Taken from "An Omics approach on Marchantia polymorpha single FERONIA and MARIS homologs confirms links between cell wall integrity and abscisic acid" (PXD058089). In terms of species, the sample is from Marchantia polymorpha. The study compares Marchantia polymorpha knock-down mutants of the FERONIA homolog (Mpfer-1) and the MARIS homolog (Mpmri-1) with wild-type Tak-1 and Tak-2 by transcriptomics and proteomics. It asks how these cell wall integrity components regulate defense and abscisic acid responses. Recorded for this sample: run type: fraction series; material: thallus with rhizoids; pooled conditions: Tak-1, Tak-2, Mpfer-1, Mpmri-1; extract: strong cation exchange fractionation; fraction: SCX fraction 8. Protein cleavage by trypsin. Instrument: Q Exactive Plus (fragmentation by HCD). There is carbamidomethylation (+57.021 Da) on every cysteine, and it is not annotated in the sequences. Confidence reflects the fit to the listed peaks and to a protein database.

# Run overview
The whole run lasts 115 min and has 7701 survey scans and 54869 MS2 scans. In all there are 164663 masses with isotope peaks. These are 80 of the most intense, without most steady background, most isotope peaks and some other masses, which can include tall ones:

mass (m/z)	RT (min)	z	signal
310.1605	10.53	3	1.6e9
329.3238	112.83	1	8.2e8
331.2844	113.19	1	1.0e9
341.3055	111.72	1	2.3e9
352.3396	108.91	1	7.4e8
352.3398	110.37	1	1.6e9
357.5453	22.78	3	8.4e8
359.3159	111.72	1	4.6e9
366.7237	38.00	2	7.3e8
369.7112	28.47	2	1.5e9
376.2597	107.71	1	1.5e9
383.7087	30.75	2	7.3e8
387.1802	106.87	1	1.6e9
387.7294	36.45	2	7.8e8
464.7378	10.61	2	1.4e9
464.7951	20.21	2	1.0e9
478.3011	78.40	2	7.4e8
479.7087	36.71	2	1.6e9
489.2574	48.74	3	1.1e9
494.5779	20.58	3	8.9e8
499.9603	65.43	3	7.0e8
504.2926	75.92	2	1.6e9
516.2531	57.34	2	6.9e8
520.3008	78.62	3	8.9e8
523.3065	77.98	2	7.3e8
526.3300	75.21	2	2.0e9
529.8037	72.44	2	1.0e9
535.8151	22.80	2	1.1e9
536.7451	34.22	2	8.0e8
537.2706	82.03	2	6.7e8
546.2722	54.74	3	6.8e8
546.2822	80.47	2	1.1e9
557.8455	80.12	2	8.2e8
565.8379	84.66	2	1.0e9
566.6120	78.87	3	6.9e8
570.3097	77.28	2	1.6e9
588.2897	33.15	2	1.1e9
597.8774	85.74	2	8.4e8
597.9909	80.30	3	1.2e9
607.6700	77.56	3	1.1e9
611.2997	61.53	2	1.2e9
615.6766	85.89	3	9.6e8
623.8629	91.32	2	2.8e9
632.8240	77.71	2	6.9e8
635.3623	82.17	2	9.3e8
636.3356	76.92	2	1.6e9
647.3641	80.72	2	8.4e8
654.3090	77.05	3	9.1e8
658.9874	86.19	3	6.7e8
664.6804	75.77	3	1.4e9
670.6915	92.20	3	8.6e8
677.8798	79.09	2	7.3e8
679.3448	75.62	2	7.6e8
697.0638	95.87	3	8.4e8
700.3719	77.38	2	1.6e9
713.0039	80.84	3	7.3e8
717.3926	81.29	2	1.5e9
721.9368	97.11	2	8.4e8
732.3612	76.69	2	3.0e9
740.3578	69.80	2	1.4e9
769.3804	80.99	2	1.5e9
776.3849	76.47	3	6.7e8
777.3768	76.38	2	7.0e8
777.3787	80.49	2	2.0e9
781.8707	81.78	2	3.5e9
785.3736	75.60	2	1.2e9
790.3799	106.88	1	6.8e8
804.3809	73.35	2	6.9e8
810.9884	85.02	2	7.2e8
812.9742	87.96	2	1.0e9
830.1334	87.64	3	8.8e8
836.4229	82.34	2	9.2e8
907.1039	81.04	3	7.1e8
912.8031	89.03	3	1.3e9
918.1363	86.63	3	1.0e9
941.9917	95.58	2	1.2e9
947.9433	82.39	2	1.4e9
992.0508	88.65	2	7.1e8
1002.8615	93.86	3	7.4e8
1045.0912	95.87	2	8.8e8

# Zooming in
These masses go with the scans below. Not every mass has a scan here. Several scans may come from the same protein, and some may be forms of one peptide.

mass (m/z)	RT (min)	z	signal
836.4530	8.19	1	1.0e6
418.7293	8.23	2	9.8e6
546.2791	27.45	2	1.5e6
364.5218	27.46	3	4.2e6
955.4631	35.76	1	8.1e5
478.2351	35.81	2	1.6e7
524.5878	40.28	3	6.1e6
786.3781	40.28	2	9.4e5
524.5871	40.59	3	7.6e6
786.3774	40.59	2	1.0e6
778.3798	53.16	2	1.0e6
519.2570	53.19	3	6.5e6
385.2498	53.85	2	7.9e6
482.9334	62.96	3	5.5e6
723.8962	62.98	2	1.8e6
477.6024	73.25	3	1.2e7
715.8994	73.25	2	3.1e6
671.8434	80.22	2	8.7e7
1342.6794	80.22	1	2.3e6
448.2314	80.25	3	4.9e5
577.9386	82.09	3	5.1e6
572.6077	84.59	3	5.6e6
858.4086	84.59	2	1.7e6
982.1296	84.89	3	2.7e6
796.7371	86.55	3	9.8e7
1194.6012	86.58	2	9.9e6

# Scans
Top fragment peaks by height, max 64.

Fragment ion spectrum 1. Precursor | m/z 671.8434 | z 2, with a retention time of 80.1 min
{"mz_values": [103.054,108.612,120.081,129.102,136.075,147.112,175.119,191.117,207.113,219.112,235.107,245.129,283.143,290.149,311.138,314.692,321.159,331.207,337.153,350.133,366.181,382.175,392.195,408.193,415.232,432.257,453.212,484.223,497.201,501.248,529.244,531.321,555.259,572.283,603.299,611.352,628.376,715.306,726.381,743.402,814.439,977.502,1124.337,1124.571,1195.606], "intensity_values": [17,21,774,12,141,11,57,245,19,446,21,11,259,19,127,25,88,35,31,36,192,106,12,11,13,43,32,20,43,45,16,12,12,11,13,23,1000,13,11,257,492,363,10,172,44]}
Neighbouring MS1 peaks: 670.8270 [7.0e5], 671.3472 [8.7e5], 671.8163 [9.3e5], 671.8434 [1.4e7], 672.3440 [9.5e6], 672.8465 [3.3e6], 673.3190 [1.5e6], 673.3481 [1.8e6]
Peptide: FAFYADPVTGVR
Assignment confidence: 0.99
Matched peaks: F immonium 120.081, Y immonium 136.075, y1 175.119, a2 191.117, YA-CO internal 207.113, b2 219.112, YA internal 235.107, FY-CO internal 283.143, FY internal 311.138, y6^2+ 314.692, y3 331.207, YAD internal 350.133, b3 366.181, AFY internal 382.175, y4-NH3 415.232, y4 432.257, AFYA internal 453.212, FYAD internal 497.201, a4 501.248, b4 529.244, y5 531.321, y6-NH3 611.352, y6 628.376, b6 715.306, y7-NH3 726.381, y7 743.402, y8 814.439, y9 977.502, y10 1124.571, y11 1195.606

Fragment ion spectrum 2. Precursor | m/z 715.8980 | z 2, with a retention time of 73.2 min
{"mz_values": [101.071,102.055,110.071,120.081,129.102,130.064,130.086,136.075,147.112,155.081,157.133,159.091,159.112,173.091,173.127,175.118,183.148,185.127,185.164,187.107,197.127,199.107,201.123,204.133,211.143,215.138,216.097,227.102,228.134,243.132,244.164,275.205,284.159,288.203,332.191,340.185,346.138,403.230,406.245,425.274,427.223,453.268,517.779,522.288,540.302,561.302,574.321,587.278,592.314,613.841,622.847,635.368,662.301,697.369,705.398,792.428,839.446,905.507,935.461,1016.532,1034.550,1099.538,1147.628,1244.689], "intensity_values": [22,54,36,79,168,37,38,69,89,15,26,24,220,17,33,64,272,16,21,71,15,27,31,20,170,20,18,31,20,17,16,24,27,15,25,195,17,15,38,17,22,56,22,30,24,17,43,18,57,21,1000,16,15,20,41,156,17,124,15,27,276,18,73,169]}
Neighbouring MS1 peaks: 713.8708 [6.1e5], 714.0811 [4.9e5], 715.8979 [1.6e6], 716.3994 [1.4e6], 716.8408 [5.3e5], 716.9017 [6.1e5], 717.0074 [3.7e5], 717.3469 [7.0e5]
Peptide: SVPIEISIGEMKK
Assignment confidence: 0.99
Matched peaks: E immonium 102.055, y1-H2O 129.102, y1-NH3 130.086, y1 147.112, a2 159.112, IS-CO internal 173.127, PI-CO internal 183.148, b2 187.107, VP internal 197.127, IS internal 201.123, PI internal 211.143, IE-CO internal 215.138, IE internal 243.132, y2 275.205, b3 284.159, PIE internal 340.185, y3 406.245, PIEI internal 453.268, y9^2+ 517.779, PIEIS internal 540.302, y10^2+ 574.321, y5 592.314, y11-H2O^2+ 613.841, y11^2+ 622.847, y6 705.398, y7 792.428, y8 905.507, y9-H2O 1016.532, y9 1034.550, y10 1147.628, y11 1244.689

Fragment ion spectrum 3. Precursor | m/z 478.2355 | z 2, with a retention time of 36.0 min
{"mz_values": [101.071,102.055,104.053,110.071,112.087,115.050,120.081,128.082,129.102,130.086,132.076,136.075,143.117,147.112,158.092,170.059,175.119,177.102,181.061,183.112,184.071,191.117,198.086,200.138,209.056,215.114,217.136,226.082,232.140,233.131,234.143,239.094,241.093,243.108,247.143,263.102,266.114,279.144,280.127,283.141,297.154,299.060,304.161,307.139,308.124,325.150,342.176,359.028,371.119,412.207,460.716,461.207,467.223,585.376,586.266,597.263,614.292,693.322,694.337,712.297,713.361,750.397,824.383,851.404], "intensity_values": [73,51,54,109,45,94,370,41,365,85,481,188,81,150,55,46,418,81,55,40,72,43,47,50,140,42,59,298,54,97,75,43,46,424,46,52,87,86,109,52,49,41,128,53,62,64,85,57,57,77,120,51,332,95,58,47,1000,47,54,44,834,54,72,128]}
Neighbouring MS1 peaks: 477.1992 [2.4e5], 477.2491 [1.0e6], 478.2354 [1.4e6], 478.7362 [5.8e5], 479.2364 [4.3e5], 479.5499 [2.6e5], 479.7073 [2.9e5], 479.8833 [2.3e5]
Peptide: NQVFYER
Assignment confidence: 0.99
Matched peaks: Q immonium 101.071, E immonium 102.055, R-NH3 immonium 112.087, F immonium 120.081, Y immonium 136.075, y1-NH3 158.092, y1 175.119, a2 215.114, b2-NH3 226.082, b2 243.108, VF internal 247.143, y2 304.161, b3-NH3 325.150, b3 342.176, y6-H2O^2+ 412.207, y3 467.223, y4-NH3 597.263, y4 614.292, y5 713.361

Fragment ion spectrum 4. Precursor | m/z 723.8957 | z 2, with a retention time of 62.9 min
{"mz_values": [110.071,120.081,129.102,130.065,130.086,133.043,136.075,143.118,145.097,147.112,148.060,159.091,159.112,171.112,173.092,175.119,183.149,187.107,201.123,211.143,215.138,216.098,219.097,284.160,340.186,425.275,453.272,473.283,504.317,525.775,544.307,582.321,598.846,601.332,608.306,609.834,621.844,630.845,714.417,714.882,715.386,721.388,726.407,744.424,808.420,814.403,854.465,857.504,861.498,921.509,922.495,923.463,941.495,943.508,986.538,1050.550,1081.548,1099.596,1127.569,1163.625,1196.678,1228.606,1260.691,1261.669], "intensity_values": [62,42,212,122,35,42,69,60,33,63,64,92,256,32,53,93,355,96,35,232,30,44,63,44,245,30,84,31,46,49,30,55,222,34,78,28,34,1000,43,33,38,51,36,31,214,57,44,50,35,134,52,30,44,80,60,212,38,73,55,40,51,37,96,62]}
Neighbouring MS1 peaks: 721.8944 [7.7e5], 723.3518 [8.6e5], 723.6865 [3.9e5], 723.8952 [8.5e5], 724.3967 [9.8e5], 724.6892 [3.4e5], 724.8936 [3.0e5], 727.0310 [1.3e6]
Against scan 2, the neutral mass is about 16.00 Da heavier. Recurring here: that scan's b2, b3 and y1. Shifted by that mass: scan 2's y5 to 608.306, y6 to 721.388, y7 to 808.420, y8 to 921.509, y9 to 1050.550.
Peptide: SVPIEISIGEM(ox)KK
Assignment confidence: 0.99
Matched peaks: y1-H2O 129.102, y1-NH3 130.086, IG-CO internal 143.118, y1 147.112, a2 159.112, IG internal 171.112, PI-CO internal 183.149, b2 187.107, IS internal 201.123, PI internal 211.143, b3 284.160, PIE internal 340.186, PIEI internal 453.272, y9^2+ 525.775, y5-CH4SO 544.307, y10^2+ 582.321, y11-CH4SO^2+ 598.846, y5 608.306, y11-H2O^2+ 621.844, y11^2+ 630.845, parent-H2O^2+ 714.882, parent-NH3^2+ 715.386, y6 721.388, b7 726.407, y7-CH4SO 744.424, y7 808.420, y8-CH4SO 857.504, y8 921.509, y9 1050.550, y10 1163.625, y11-CH4SO 1196.678, y11 1260.691

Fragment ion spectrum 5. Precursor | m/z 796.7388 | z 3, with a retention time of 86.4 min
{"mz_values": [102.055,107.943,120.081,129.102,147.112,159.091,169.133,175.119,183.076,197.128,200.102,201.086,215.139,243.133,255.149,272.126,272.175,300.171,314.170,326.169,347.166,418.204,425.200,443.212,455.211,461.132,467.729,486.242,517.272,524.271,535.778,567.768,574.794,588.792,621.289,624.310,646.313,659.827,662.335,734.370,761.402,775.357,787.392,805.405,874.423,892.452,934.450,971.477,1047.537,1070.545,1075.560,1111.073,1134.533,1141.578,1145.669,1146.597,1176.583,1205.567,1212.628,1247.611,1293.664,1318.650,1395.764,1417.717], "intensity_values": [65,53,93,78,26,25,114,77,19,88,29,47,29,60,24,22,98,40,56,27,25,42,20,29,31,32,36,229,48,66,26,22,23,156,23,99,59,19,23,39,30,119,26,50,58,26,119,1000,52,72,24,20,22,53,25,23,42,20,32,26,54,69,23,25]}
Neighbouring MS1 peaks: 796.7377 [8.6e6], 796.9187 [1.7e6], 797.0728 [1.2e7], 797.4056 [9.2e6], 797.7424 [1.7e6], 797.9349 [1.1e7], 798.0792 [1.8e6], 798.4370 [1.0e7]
Peptide: FSKEELAEIEAAVPVEEVAGDR
Assignment confidence: 0.99
Matched peaks: E immonium 102.055, F immonium 120.081, VP-CO internal 169.133, y1 175.119, AE-H2O internal 183.076, VP internal 197.128, AE internal 201.086, EL-CO internal 215.139, EL internal 243.133, ELA internal 314.170, PVE internal 326.169, y3 347.166, y4 418.204, EELA internal 443.212, PVEE internal 455.211, b8^2+ 467.729, y9^2+ 486.242, y5 517.272, b9^2+ 524.271, y10^2+ 535.778, b10^2+ 588.792, b5 621.289, b11^2+ 624.310, y6 646.313, b12^2+ 659.827, y13-H2O^2+ 662.335, b6 734.370, y7 775.357, b7-H2O 787.392, b7 805.405, y8 874.423, b8 934.450, y9 971.477, b9 1047.537, y10 1070.545, y11 1141.578, b10 1176.583, y12 1212.628, b11 1247.611, b12 1318.650, b13 1417.717

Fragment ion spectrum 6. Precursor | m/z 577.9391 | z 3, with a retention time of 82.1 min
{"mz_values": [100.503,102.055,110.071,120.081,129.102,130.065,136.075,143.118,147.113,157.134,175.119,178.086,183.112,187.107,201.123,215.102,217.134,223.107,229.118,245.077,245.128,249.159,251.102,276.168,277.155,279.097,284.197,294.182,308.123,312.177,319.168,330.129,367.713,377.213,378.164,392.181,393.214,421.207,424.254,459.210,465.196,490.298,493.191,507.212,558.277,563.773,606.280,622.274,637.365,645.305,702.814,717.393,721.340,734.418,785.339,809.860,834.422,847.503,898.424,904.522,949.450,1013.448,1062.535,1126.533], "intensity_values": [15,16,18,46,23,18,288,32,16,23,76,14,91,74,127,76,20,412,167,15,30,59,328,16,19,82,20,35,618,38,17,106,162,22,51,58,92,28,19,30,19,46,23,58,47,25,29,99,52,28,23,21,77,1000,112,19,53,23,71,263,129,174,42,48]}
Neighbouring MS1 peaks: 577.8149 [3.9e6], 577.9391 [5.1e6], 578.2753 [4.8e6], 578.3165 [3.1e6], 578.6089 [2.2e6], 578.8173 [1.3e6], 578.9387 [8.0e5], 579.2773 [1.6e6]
Peptide: LDVDYIDLYYM(ox)HR
Assignment confidence: 0.99
Matched peaks: H immonium 110.071, Y immonium 136.075, y1 175.119, a2 201.123, b2 229.118, y2 312.177, DVD internal 330.129, VDY internal 378.164, DYI internal 392.181, y3 459.210, DVDY internal 493.191, y4-CH4SO 558.277, y8^2+ 563.773, b5 606.280, y4 622.274, y9^2+ 645.305, y10^2+ 702.814, y5-CH4SO 721.340, y5 785.339, y12^2+ 809.860, y6-CH4SO 834.422, y6 898.424, y7-CH4SO 949.450, y7 1013.448, y8-CH4SO 1062.535, y8 1126.533
Probably mixed in: SYGLPFITTR (2+, m/z 577.81): b2 251.102, y2 276.168, b3 308.123, y3 377.213, b4 421.207, y4 490.298, y5 637.365, y6 734.418, y7 847.503, y8 904.522

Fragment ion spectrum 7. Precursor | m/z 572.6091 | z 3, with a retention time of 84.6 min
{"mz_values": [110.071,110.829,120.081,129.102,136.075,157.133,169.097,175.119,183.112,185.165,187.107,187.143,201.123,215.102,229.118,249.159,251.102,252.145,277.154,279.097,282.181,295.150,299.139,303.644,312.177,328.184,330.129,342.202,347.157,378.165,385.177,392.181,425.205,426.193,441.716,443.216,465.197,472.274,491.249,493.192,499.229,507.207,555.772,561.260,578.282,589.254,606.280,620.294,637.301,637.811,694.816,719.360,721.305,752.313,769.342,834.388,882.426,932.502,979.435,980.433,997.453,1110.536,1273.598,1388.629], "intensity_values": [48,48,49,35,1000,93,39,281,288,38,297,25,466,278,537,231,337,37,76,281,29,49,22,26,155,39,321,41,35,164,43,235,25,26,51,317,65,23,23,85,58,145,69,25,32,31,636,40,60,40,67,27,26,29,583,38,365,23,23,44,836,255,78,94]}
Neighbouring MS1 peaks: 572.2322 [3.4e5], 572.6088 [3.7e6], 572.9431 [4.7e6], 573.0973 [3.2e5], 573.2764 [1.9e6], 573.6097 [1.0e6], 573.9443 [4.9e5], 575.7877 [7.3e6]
Compared with scan 6, this peptide measures about 15.99 Da lighter. The peaks in common include scan 6's b2, b5, y1 and y2. Shifted by that mass, divided by the ion's charge: scan 6's y5 to 769.342, y6 to 882.426, y7 to 997.453, y8^2+ to 555.772, y9^2+ to 637.301.
Peptide: LDVDYIDLYYMHR
Assignment confidence: 0.99
Matched peaks: H immonium 110.071, Y immonium 136.075, y1 175.119, DV-CO internal 187.107, a2 201.123, DV internal 215.102, b2 229.118, YI-CO internal 249.159, DY-CO internal 251.102, YI internal 277.154, DY internal 279.097, y2-NH3 295.150, y4^2+ 303.644, y2 312.177, b3 328.184, DVD internal 330.129, IDL internal 342.202, VDY internal 378.165, y5^2+ 385.177, DYI internal 392.181, b4-H2O 425.205, y3-NH3 426.193, y6^2+ 441.716, b4 443.216, VDYI internal 491.249, DVDY internal 493.192, y7^2+ 499.229, DYID internal 507.207, y8^2+ 555.772, a5 578.282, y4-NH3 589.254, b5 606.280, y9^2+ 637.301, y10^2+ 694.816, b6 719.360, y5-NH3 752.313, y5 769.342, b7 834.388, y6 882.426, y7-H2O 979.435, y7-NH3 980.433, y7 997.453, b9 1110.536, b10 1273.598, y10 1388.629

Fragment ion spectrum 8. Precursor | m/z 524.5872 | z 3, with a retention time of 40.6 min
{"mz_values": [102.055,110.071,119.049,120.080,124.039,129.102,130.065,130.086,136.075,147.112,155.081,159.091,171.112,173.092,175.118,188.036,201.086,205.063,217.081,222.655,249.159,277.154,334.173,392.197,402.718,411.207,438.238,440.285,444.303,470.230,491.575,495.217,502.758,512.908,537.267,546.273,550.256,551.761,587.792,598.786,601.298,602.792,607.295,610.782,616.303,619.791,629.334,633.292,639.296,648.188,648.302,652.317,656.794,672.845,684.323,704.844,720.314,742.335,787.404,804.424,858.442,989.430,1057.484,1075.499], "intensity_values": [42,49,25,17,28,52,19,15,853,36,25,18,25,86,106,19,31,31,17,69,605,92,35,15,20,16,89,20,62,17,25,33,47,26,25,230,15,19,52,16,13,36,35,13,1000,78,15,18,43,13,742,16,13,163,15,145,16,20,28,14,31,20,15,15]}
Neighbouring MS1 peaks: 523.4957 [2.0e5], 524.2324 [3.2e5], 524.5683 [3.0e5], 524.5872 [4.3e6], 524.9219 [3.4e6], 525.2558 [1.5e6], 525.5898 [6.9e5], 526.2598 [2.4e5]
Peptide: YLGM(ox)SEASASDIRR
Assignment confidence: 0.99
Matched peaks: E immonium 102.055, Y immonium 136.075, LG internal 171.112, EA-CO internal 173.092, y1 175.118, EA internal 201.086, GM(ox) internal 205.063, SE internal 217.081, y3^2+ 222.655, a2 249.159, b2 277.154, b3 334.173, y7^2+ 402.718, y8^2+ 438.238, y3 444.303, y13^3+ 470.230, y9^2+ 502.758, y10-H2O^2+ 537.267, y10^2+ 546.273, y11-CH4SO^2+ 587.792, y11-H2O^2+ 610.782, y12-CH4SO^2+ 616.303, y11^2+ 619.791, y5-NH3 629.334, y12-H2O^2+ 639.296, y12^2+ 648.302, y13-CH4SO^2+ 672.845, y13^2+ 704.844, y7-NH3 787.404, y7 804.424, y8-NH3 858.442

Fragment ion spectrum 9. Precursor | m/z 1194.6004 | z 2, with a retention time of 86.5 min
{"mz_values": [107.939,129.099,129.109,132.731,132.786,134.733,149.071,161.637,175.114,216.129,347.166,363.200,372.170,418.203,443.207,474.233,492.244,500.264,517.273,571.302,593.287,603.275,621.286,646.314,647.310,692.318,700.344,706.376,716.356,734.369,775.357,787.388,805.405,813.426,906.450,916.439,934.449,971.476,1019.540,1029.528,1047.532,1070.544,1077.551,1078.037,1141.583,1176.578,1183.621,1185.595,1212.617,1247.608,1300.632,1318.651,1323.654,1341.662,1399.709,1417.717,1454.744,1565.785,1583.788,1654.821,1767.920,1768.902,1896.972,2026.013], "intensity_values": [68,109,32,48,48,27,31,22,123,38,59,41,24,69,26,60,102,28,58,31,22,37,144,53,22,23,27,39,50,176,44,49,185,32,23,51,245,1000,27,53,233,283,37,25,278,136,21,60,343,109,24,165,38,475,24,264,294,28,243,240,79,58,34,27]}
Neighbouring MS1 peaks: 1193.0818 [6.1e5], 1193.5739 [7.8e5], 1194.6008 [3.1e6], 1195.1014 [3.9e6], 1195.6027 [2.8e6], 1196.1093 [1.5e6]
Same neutral mass as scan 5, in a different charge state and at about the same time. The peaks in common include that scan's y4, y5, y6, y7, y9, y10, y11 and y12.
Peptide: FSKEELAEIEAAVPVEEVAGDR
Assignment confidence: 0.99
Matched peaks: y3 347.166, b3 363.200, y4 418.203, b4-H2O 474.233, b4 492.244, y5 517.273, b5-H2O 603.275, b5 621.286, y6 646.314, a6 706.376, b6-H2O 716.356, b6 734.369, y7 775.357, b7 805.405, a8 906.450, b8-H2O 916.439, b8 934.449, y9 971.476, a9 1019.540, b9-H2O 1029.528, b9 1047.532, y10 1070.544, y20^2+ 1077.551, y11 1141.583, b10 1176.578, parent-H2O^2+ 1185.595, y12 1212.617, b11 1247.608, b12-H2O 1300.632, b12 1318.651, y13-H2O 1323.654, y13 1341.662, b13-H2O 1399.709, b13 1417.717, y14 1454.744, y15-H2O 1565.785, y15 1583.788, y16 1654.821, y17 1767.920

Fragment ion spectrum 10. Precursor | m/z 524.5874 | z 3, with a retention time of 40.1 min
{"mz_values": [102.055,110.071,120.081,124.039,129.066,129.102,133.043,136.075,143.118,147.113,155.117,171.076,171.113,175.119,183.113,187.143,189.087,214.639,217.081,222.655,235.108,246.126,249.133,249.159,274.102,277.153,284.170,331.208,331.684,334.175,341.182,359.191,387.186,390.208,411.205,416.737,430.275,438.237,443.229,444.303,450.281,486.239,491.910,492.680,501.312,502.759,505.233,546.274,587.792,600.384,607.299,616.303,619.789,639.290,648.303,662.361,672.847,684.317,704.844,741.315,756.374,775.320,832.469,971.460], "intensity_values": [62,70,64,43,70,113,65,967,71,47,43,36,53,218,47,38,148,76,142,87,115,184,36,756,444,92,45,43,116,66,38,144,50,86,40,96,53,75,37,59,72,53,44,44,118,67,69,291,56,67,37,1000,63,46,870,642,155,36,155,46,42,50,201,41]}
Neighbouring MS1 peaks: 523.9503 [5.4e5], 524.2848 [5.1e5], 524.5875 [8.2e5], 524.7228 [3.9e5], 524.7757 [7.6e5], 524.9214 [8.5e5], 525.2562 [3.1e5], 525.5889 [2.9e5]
The same precursor as scan 8. The peaks in common include that scan's y3, y3^2+, y8^2+, y9^2+, y10^2+, y11^2+, y12^2+ and y13^2+.
Peptide: YLGM(ox)SEASASDIRR
Assignment confidence: 0.99
Matched peaks: E immonium 102.055, Y immonium 136.075, LG-CO internal 143.118, LG internal 171.113, y1 175.119, SE-CO internal 189.087, SE internal 217.081, y3^2+ 222.655, a2 249.159, ASD internal 274.102, b2 277.153, b3 334.175, ASDI internal 387.186, y8^2+ 438.237, y3 444.303, y9^2+ 502.759, y10^2+ 546.274, y11-CH4SO^2+ 587.792, y12-CH4SO^2+ 616.303, y11^2+ 619.789, y12^2+ 648.303, y13-CH4SO^2+ 672.847, y13^2+ 704.844
Probably mixed in: ARETPEASGAVAVGVR (3+, m/z 523.95): y3 331.208, y4 430.275, y5 501.312, y6 600.384

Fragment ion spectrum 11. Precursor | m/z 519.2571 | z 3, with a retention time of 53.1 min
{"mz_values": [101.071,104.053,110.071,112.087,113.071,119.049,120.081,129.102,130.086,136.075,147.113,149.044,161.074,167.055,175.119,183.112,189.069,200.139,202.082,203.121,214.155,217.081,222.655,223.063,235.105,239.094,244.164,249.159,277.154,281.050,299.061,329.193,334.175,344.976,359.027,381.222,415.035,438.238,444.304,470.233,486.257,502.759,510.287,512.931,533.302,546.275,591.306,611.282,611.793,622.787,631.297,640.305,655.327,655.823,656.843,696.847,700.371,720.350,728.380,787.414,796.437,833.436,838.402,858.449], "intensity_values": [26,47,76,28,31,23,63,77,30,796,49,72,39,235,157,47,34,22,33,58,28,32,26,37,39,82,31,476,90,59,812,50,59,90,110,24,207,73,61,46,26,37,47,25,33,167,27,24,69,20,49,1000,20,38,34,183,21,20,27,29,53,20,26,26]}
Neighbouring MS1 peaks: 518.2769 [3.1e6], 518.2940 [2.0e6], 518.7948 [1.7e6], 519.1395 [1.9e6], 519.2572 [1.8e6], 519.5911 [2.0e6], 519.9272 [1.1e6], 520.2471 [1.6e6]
Compared with scan 8, this peptide measures about 15.99 Da lighter. Shared peaks include scan 8's b2, b3, y1, y3, y3^2+, y8^2+, y9^2+ and y10^2+. Moved by the same mass, divided by the ion's charge: scan 8's y11^2+ to 611.793, y12^2+ to 640.305, y13^2+ to 696.847.
Peptide: YLGMSEASASDIRR
Assignment confidence: 0.99
Matched peaks: M immonium 104.053, R-NH3 immonium 112.087, Y immonium 136.075, GM-CO internal 161.074, y1 175.119, GM internal 189.069, SE internal 217.081, y3^2+ 222.655, a2 249.159, b2 277.154, b3 334.175, y8^2+ 438.238, y3 444.304, y9^2+ 502.759, y10^2+ 546.275, y11^2+ 611.793, y12-H2O^2+ 631.297, y12^2+ 640.305, y13^2+ 696.847, y6-NH3 700.371, y8-NH3 858.449

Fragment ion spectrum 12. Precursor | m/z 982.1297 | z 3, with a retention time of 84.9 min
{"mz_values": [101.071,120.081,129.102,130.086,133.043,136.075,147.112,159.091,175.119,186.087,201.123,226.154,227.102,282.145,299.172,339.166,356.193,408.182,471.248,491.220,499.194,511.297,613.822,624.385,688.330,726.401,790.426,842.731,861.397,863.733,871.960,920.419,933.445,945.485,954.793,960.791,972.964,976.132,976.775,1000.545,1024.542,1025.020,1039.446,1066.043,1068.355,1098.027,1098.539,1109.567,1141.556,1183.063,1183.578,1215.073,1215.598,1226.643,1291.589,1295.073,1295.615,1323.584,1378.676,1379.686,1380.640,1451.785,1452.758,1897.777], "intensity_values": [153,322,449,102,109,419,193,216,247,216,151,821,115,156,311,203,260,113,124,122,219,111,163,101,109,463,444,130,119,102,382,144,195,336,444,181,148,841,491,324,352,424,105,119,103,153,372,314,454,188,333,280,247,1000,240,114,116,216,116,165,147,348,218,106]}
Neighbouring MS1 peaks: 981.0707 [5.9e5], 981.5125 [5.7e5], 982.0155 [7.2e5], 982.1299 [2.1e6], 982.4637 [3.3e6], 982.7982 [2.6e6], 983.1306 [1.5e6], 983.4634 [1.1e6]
Peptide: QGLGCM(ox)SM(ox)SAFYGAPKPEPEMIELIR
Assignment confidence: 0.99
Matched peaks: a1 101.071, F immonium 120.081, C(cam) immonium 133.043, Y immonium 136.075, y1 175.119, b2 186.087, PK internal 226.154, PE internal 227.102, b3-NH3 282.145, b3 299.172, b4-NH3 339.166, b4 356.193, b5-NH3 499.194, y10^2+ 613.822, y12^2+ 726.401, y14^2+ 790.426, y15^2+ 871.960, y16^2+ 945.485, parent-CH4SO^3+ 960.791, parent-H2O^3+ 976.132, y8 1000.545, y18^2+ 1024.542, y19-CH4SO^2+ 1066.043, y19^2+ 1098.027, y19^2+ 13C 1098.539, y20^2+ 1141.556, y21^2+ 1215.073, y10 1226.643, y22^2+ 1295.073, y23^2+ 1323.584, y12 1451.785

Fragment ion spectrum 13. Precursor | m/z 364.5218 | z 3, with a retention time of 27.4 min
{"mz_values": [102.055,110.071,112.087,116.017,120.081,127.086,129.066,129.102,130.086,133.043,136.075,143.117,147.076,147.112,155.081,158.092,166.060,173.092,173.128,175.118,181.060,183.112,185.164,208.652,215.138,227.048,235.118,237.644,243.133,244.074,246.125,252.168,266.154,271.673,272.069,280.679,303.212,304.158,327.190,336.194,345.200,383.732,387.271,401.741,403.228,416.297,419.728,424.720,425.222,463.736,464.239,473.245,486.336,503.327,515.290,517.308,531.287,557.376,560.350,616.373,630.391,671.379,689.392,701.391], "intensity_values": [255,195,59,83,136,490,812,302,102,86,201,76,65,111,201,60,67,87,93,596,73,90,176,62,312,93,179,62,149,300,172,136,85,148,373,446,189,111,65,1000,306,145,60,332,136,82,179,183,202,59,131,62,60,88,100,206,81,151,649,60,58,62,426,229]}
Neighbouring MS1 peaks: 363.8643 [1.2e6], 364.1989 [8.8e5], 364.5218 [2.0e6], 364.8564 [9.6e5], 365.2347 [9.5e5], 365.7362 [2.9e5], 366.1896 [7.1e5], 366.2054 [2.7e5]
Peptide: ECLEGSLKR
Assignment confidence: 0.99
Matched peaks: a1 102.055, R-NH3 immonium 112.087, C(cam) immonium 133.043, y1-NH3 158.092, y1 175.118, y3^2+ 208.652, LE-CO internal 215.138, LE internal 243.133, y4^2+ 252.168, y5-H2O^2+ 271.673, b2-H2O 272.069, y5^2+ 280.679, y2 303.212, y6-H2O^2+ 336.194, y6^2+ 345.200, y7^2+ 401.741, y3 416.297, y8-NH3^2+ 473.245, y4 503.327, y5 560.350, y6-H2O 671.379, y6 689.392

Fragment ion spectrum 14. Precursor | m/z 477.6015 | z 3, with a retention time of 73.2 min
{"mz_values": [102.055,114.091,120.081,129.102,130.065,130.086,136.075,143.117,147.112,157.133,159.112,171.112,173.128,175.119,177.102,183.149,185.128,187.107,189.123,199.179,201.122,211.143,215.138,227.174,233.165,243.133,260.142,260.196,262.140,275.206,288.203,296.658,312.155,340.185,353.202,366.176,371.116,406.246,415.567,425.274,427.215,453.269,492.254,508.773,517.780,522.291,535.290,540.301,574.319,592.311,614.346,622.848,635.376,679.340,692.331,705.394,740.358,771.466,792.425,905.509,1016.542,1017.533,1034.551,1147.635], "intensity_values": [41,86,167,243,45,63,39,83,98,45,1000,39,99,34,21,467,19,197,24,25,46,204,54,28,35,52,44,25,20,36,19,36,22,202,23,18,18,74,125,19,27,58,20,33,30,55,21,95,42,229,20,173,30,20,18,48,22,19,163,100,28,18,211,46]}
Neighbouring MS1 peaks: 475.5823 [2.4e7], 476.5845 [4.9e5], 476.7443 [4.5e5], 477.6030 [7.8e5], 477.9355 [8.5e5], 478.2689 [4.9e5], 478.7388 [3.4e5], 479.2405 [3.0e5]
The same neutral mass as scan 2, at another charge and at about the same time. Shared peaks include scan 2's y6, y7, y8, y9, y9^2+, y10, y10^2+ and y11^2+.
Peptide: SVPIEISIGEMKK
Assignment confidence: 0.99
Matched peaks: E immonium 102.055, y1-H2O 129.102, y1-NH3 130.086, IG-CO internal 143.117, y1 147.112, a2 159.112, IG internal 171.112, IS-CO internal 173.128, PI-CO internal 183.149, b2 187.107, IS internal 201.122, PI internal 211.143, IE-CO internal 215.138, IE internal 243.133, MK internal 260.142, y2 275.206, y5^2+ 296.658, PIE internal 340.185, y6^2+ 353.202, y3 406.246, y11^3+ 415.567, PIEI internal 453.269, y9-H2O^2+ 508.773, y9^2+ 517.780, y4 535.290, PIEIS internal 540.301, y10^2+ 574.319, y5 592.311, y11^2+ 622.848, y6 705.394, y7 792.425, y8 905.509, y9-H2O 1016.542, y9-NH3 1017.533, y9 1034.551, y10 1147.635

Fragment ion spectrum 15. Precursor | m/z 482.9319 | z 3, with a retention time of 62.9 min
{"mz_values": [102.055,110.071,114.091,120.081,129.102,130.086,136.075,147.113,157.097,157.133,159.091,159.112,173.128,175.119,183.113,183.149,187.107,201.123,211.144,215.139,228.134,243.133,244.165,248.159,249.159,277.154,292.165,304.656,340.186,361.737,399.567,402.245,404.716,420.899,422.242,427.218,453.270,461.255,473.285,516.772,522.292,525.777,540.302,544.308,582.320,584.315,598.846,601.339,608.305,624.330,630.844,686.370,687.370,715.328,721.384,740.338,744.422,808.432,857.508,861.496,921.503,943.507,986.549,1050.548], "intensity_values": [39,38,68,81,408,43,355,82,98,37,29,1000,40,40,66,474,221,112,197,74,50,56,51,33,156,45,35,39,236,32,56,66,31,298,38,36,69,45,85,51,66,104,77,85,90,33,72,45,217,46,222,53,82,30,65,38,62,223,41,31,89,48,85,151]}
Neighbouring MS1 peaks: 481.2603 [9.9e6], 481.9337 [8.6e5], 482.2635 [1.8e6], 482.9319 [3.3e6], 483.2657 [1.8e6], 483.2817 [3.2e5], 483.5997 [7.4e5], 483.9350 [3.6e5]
The same neutral mass as scan 4, in a different charge state and at about the same time. Shared peaks include scan 4's y1, y5, y6, y8, y9, y9^2+, y10^2+ and y11^2+.
Peptide: SVPIEISIGEM(ox)KK
Assignment confidence: 0.99
Matched peaks: E immonium 102.055, y1-H2O 129.102, y1-NH3 130.086, y1 147.113, a2 159.112, b2 187.107, y5^2+ 304.656, PIE internal 340.186, y7^2+ 404.716, y11^3+ 420.899, y3 422.242, PIEI internal 453.270, y8^2+ 461.255, y9-H2O^2+ 516.772, y9^2+ 525.777, PIEIS internal 540.302, y5-CH4SO 544.308, y10^2+ 582.320, y11-CH4SO^2+ 598.846, y5 608.305, y11^2+ 630.844, y6 721.384, y7-CH4SO 744.422, y8-CH4SO 857.508, y8 921.503, y9-CH4SO 986.549, y9 1050.548

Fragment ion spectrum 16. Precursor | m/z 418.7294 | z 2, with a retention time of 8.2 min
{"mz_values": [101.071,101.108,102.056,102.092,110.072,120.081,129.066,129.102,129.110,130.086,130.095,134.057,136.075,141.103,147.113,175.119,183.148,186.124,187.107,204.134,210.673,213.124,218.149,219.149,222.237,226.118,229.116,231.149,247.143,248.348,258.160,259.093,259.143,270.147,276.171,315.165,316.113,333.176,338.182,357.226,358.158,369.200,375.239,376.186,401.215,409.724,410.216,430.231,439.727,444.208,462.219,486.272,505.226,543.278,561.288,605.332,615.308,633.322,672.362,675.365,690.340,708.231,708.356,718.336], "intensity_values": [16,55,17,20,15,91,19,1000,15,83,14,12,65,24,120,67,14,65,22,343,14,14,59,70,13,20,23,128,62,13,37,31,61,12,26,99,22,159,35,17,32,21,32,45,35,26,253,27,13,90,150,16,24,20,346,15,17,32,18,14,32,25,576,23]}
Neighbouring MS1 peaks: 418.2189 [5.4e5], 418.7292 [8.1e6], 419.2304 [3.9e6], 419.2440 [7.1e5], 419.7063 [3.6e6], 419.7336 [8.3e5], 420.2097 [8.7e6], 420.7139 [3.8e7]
Peptide: KFVEEGK
Assignment confidence: 0.99
Matched peaks: a1 101.108, E immonium 102.056, F immonium 120.081, y1-H2O 129.102, y1-NH3 130.086, y1 147.113, y2-H2O 186.124, y2-NH3 187.107, y2 204.134, FV-CO internal 219.149, VE internal 229.116, FV internal 247.143, b2-H2O 258.160, EE internal 259.093, b2-NH3 259.143, b2 276.171, y3-H2O 315.165, EEG internal 316.113, y3 333.176, b3-H2O 357.226, VEE internal 358.158, b3 375.239, FVE internal 376.186, parent-H2O^2+ 409.724, parent-NH3^2+ 410.216, y4-H2O 444.208, y4 462.219, b4-H2O 486.272, FVEE internal 505.226, y5-H2O 543.278, y5 561.288, a5 605.332, b5-H2O 615.308, b5 633.322, b6 690.340, y6 708.356

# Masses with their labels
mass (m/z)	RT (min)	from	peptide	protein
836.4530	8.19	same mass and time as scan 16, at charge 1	KFVEEGK	NADP-dependent oxidoreductase domain-containing protein (A0A176VKX2)
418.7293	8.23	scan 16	KFVEEGK	NADP-dependent oxidoreductase domain-containing protein (A0A176VKX2)
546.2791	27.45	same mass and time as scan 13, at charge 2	ECLEGSLKR	NADP-dependent oxidoreductase domain-containing protein (A0A176VKX2)
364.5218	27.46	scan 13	ECLEGSLKR	NADP-dependent oxidoreductase domain-containing protein (A0A176VKX2)
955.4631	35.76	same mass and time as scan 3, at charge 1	NQVFYER	NADP-dependent oxidoreductase domain-containing protein (A0A176VKX2)
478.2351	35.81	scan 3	NQVFYER	NADP-dependent oxidoreductase domain-containing protein (A0A176VKX2)
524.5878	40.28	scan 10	YLGM(ox)SEASASDIRR	NADP-dependent oxidoreductase domain-containing protein (A0A176VKX2)
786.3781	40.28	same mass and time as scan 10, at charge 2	YLGM(ox)SEASASDIRR	NADP-dependent oxidoreductase domain-containing protein (A0A176VKX2)
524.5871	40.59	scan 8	YLGM(ox)SEASASDIRR	NADP-dependent oxidoreductase domain-containing protein (A0A176VKX2)
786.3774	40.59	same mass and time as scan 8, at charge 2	YLGM(ox)SEASASDIRR	NADP-dependent oxidoreductase domain-containing protein (A0A176VKX2)
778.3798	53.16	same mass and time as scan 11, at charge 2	YLGMSEASASDIRR	NADP-dependent oxidoreductase domain-containing protein (A0A176VKX2)
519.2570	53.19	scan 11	YLGMSEASASDIRR	NADP-dependent oxidoreductase domain-containing protein (A0A176VKX2)
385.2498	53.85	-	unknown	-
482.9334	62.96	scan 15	SVPIEISIGEM(ox)KK	NADP-dependent oxidoreductase domain-containing protein (A0A176VKX2)
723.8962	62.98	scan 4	SVPIEISIGEM(ox)KK	NADP-dependent oxidoreductase domain-containing protein (A0A176VKX2)
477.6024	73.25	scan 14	SVPIEISIGEMKK	NADP-dependent oxidoreductase domain-containing protein (A0A176VKX2)
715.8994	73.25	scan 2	SVPIEISIGEMKK	NADP-dependent oxidoreductase domain-containing protein (A0A176VKX2)
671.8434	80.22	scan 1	FAFYADPVTGVR	NADP-dependent oxidoreductase domain-containing protein (A0A176VKX2)
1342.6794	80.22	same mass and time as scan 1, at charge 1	FAFYADPVTGVR	NADP-dependent oxidoreductase domain-containing protein (A0A176VKX2)
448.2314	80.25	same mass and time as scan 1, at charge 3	FAFYADPVTGVR	NADP-dependent oxidoreductase domain-containing protein (A0A176VKX2)
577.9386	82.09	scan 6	LDVDYIDLYYM(ox)HR	NADP-dependent oxidoreductase domain-containing protein (A0A176VKX2)
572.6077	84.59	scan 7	LDVDYIDLYYMHR	NADP-dependent oxidoreductase domain-containing protein (A0A176VKX2)
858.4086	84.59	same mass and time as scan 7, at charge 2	LDVDYIDLYYMHR	NADP-dependent oxidoreductase domain-containing protein (A0A176VKX2)
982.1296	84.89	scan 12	QGLGCM(ox)SM(ox)SAFYGAPKPEPEMIELIR	NADP-dependent oxidoreductase domain-containing protein (A0A176VKX2)
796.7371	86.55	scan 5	FSKEELAEIEAAVPVEEVAGDR	NADP-dependent oxidoreductase domain-containing protein (A0A176VKX2)
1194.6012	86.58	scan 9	FSKEELAEIEAAVPVEEVAGDR	NADP-dependent oxidoreductase domain-containing protein (A0A176VKX2)

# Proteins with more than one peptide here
- Scans 1, 2, 3, 4, 5, 6, 7, 8, 9, 10, 11, 12, 13, 14, 15 and 16: 9 peptides of NADP-dependent oxidoreductase domain-containing protein (AXG93_4905s1160, A0A176VKX2). These scans cover residues 23-48, 90-101, 112-133, 137-155, 158-171, 247-253 and 303-324 of its 347 residues.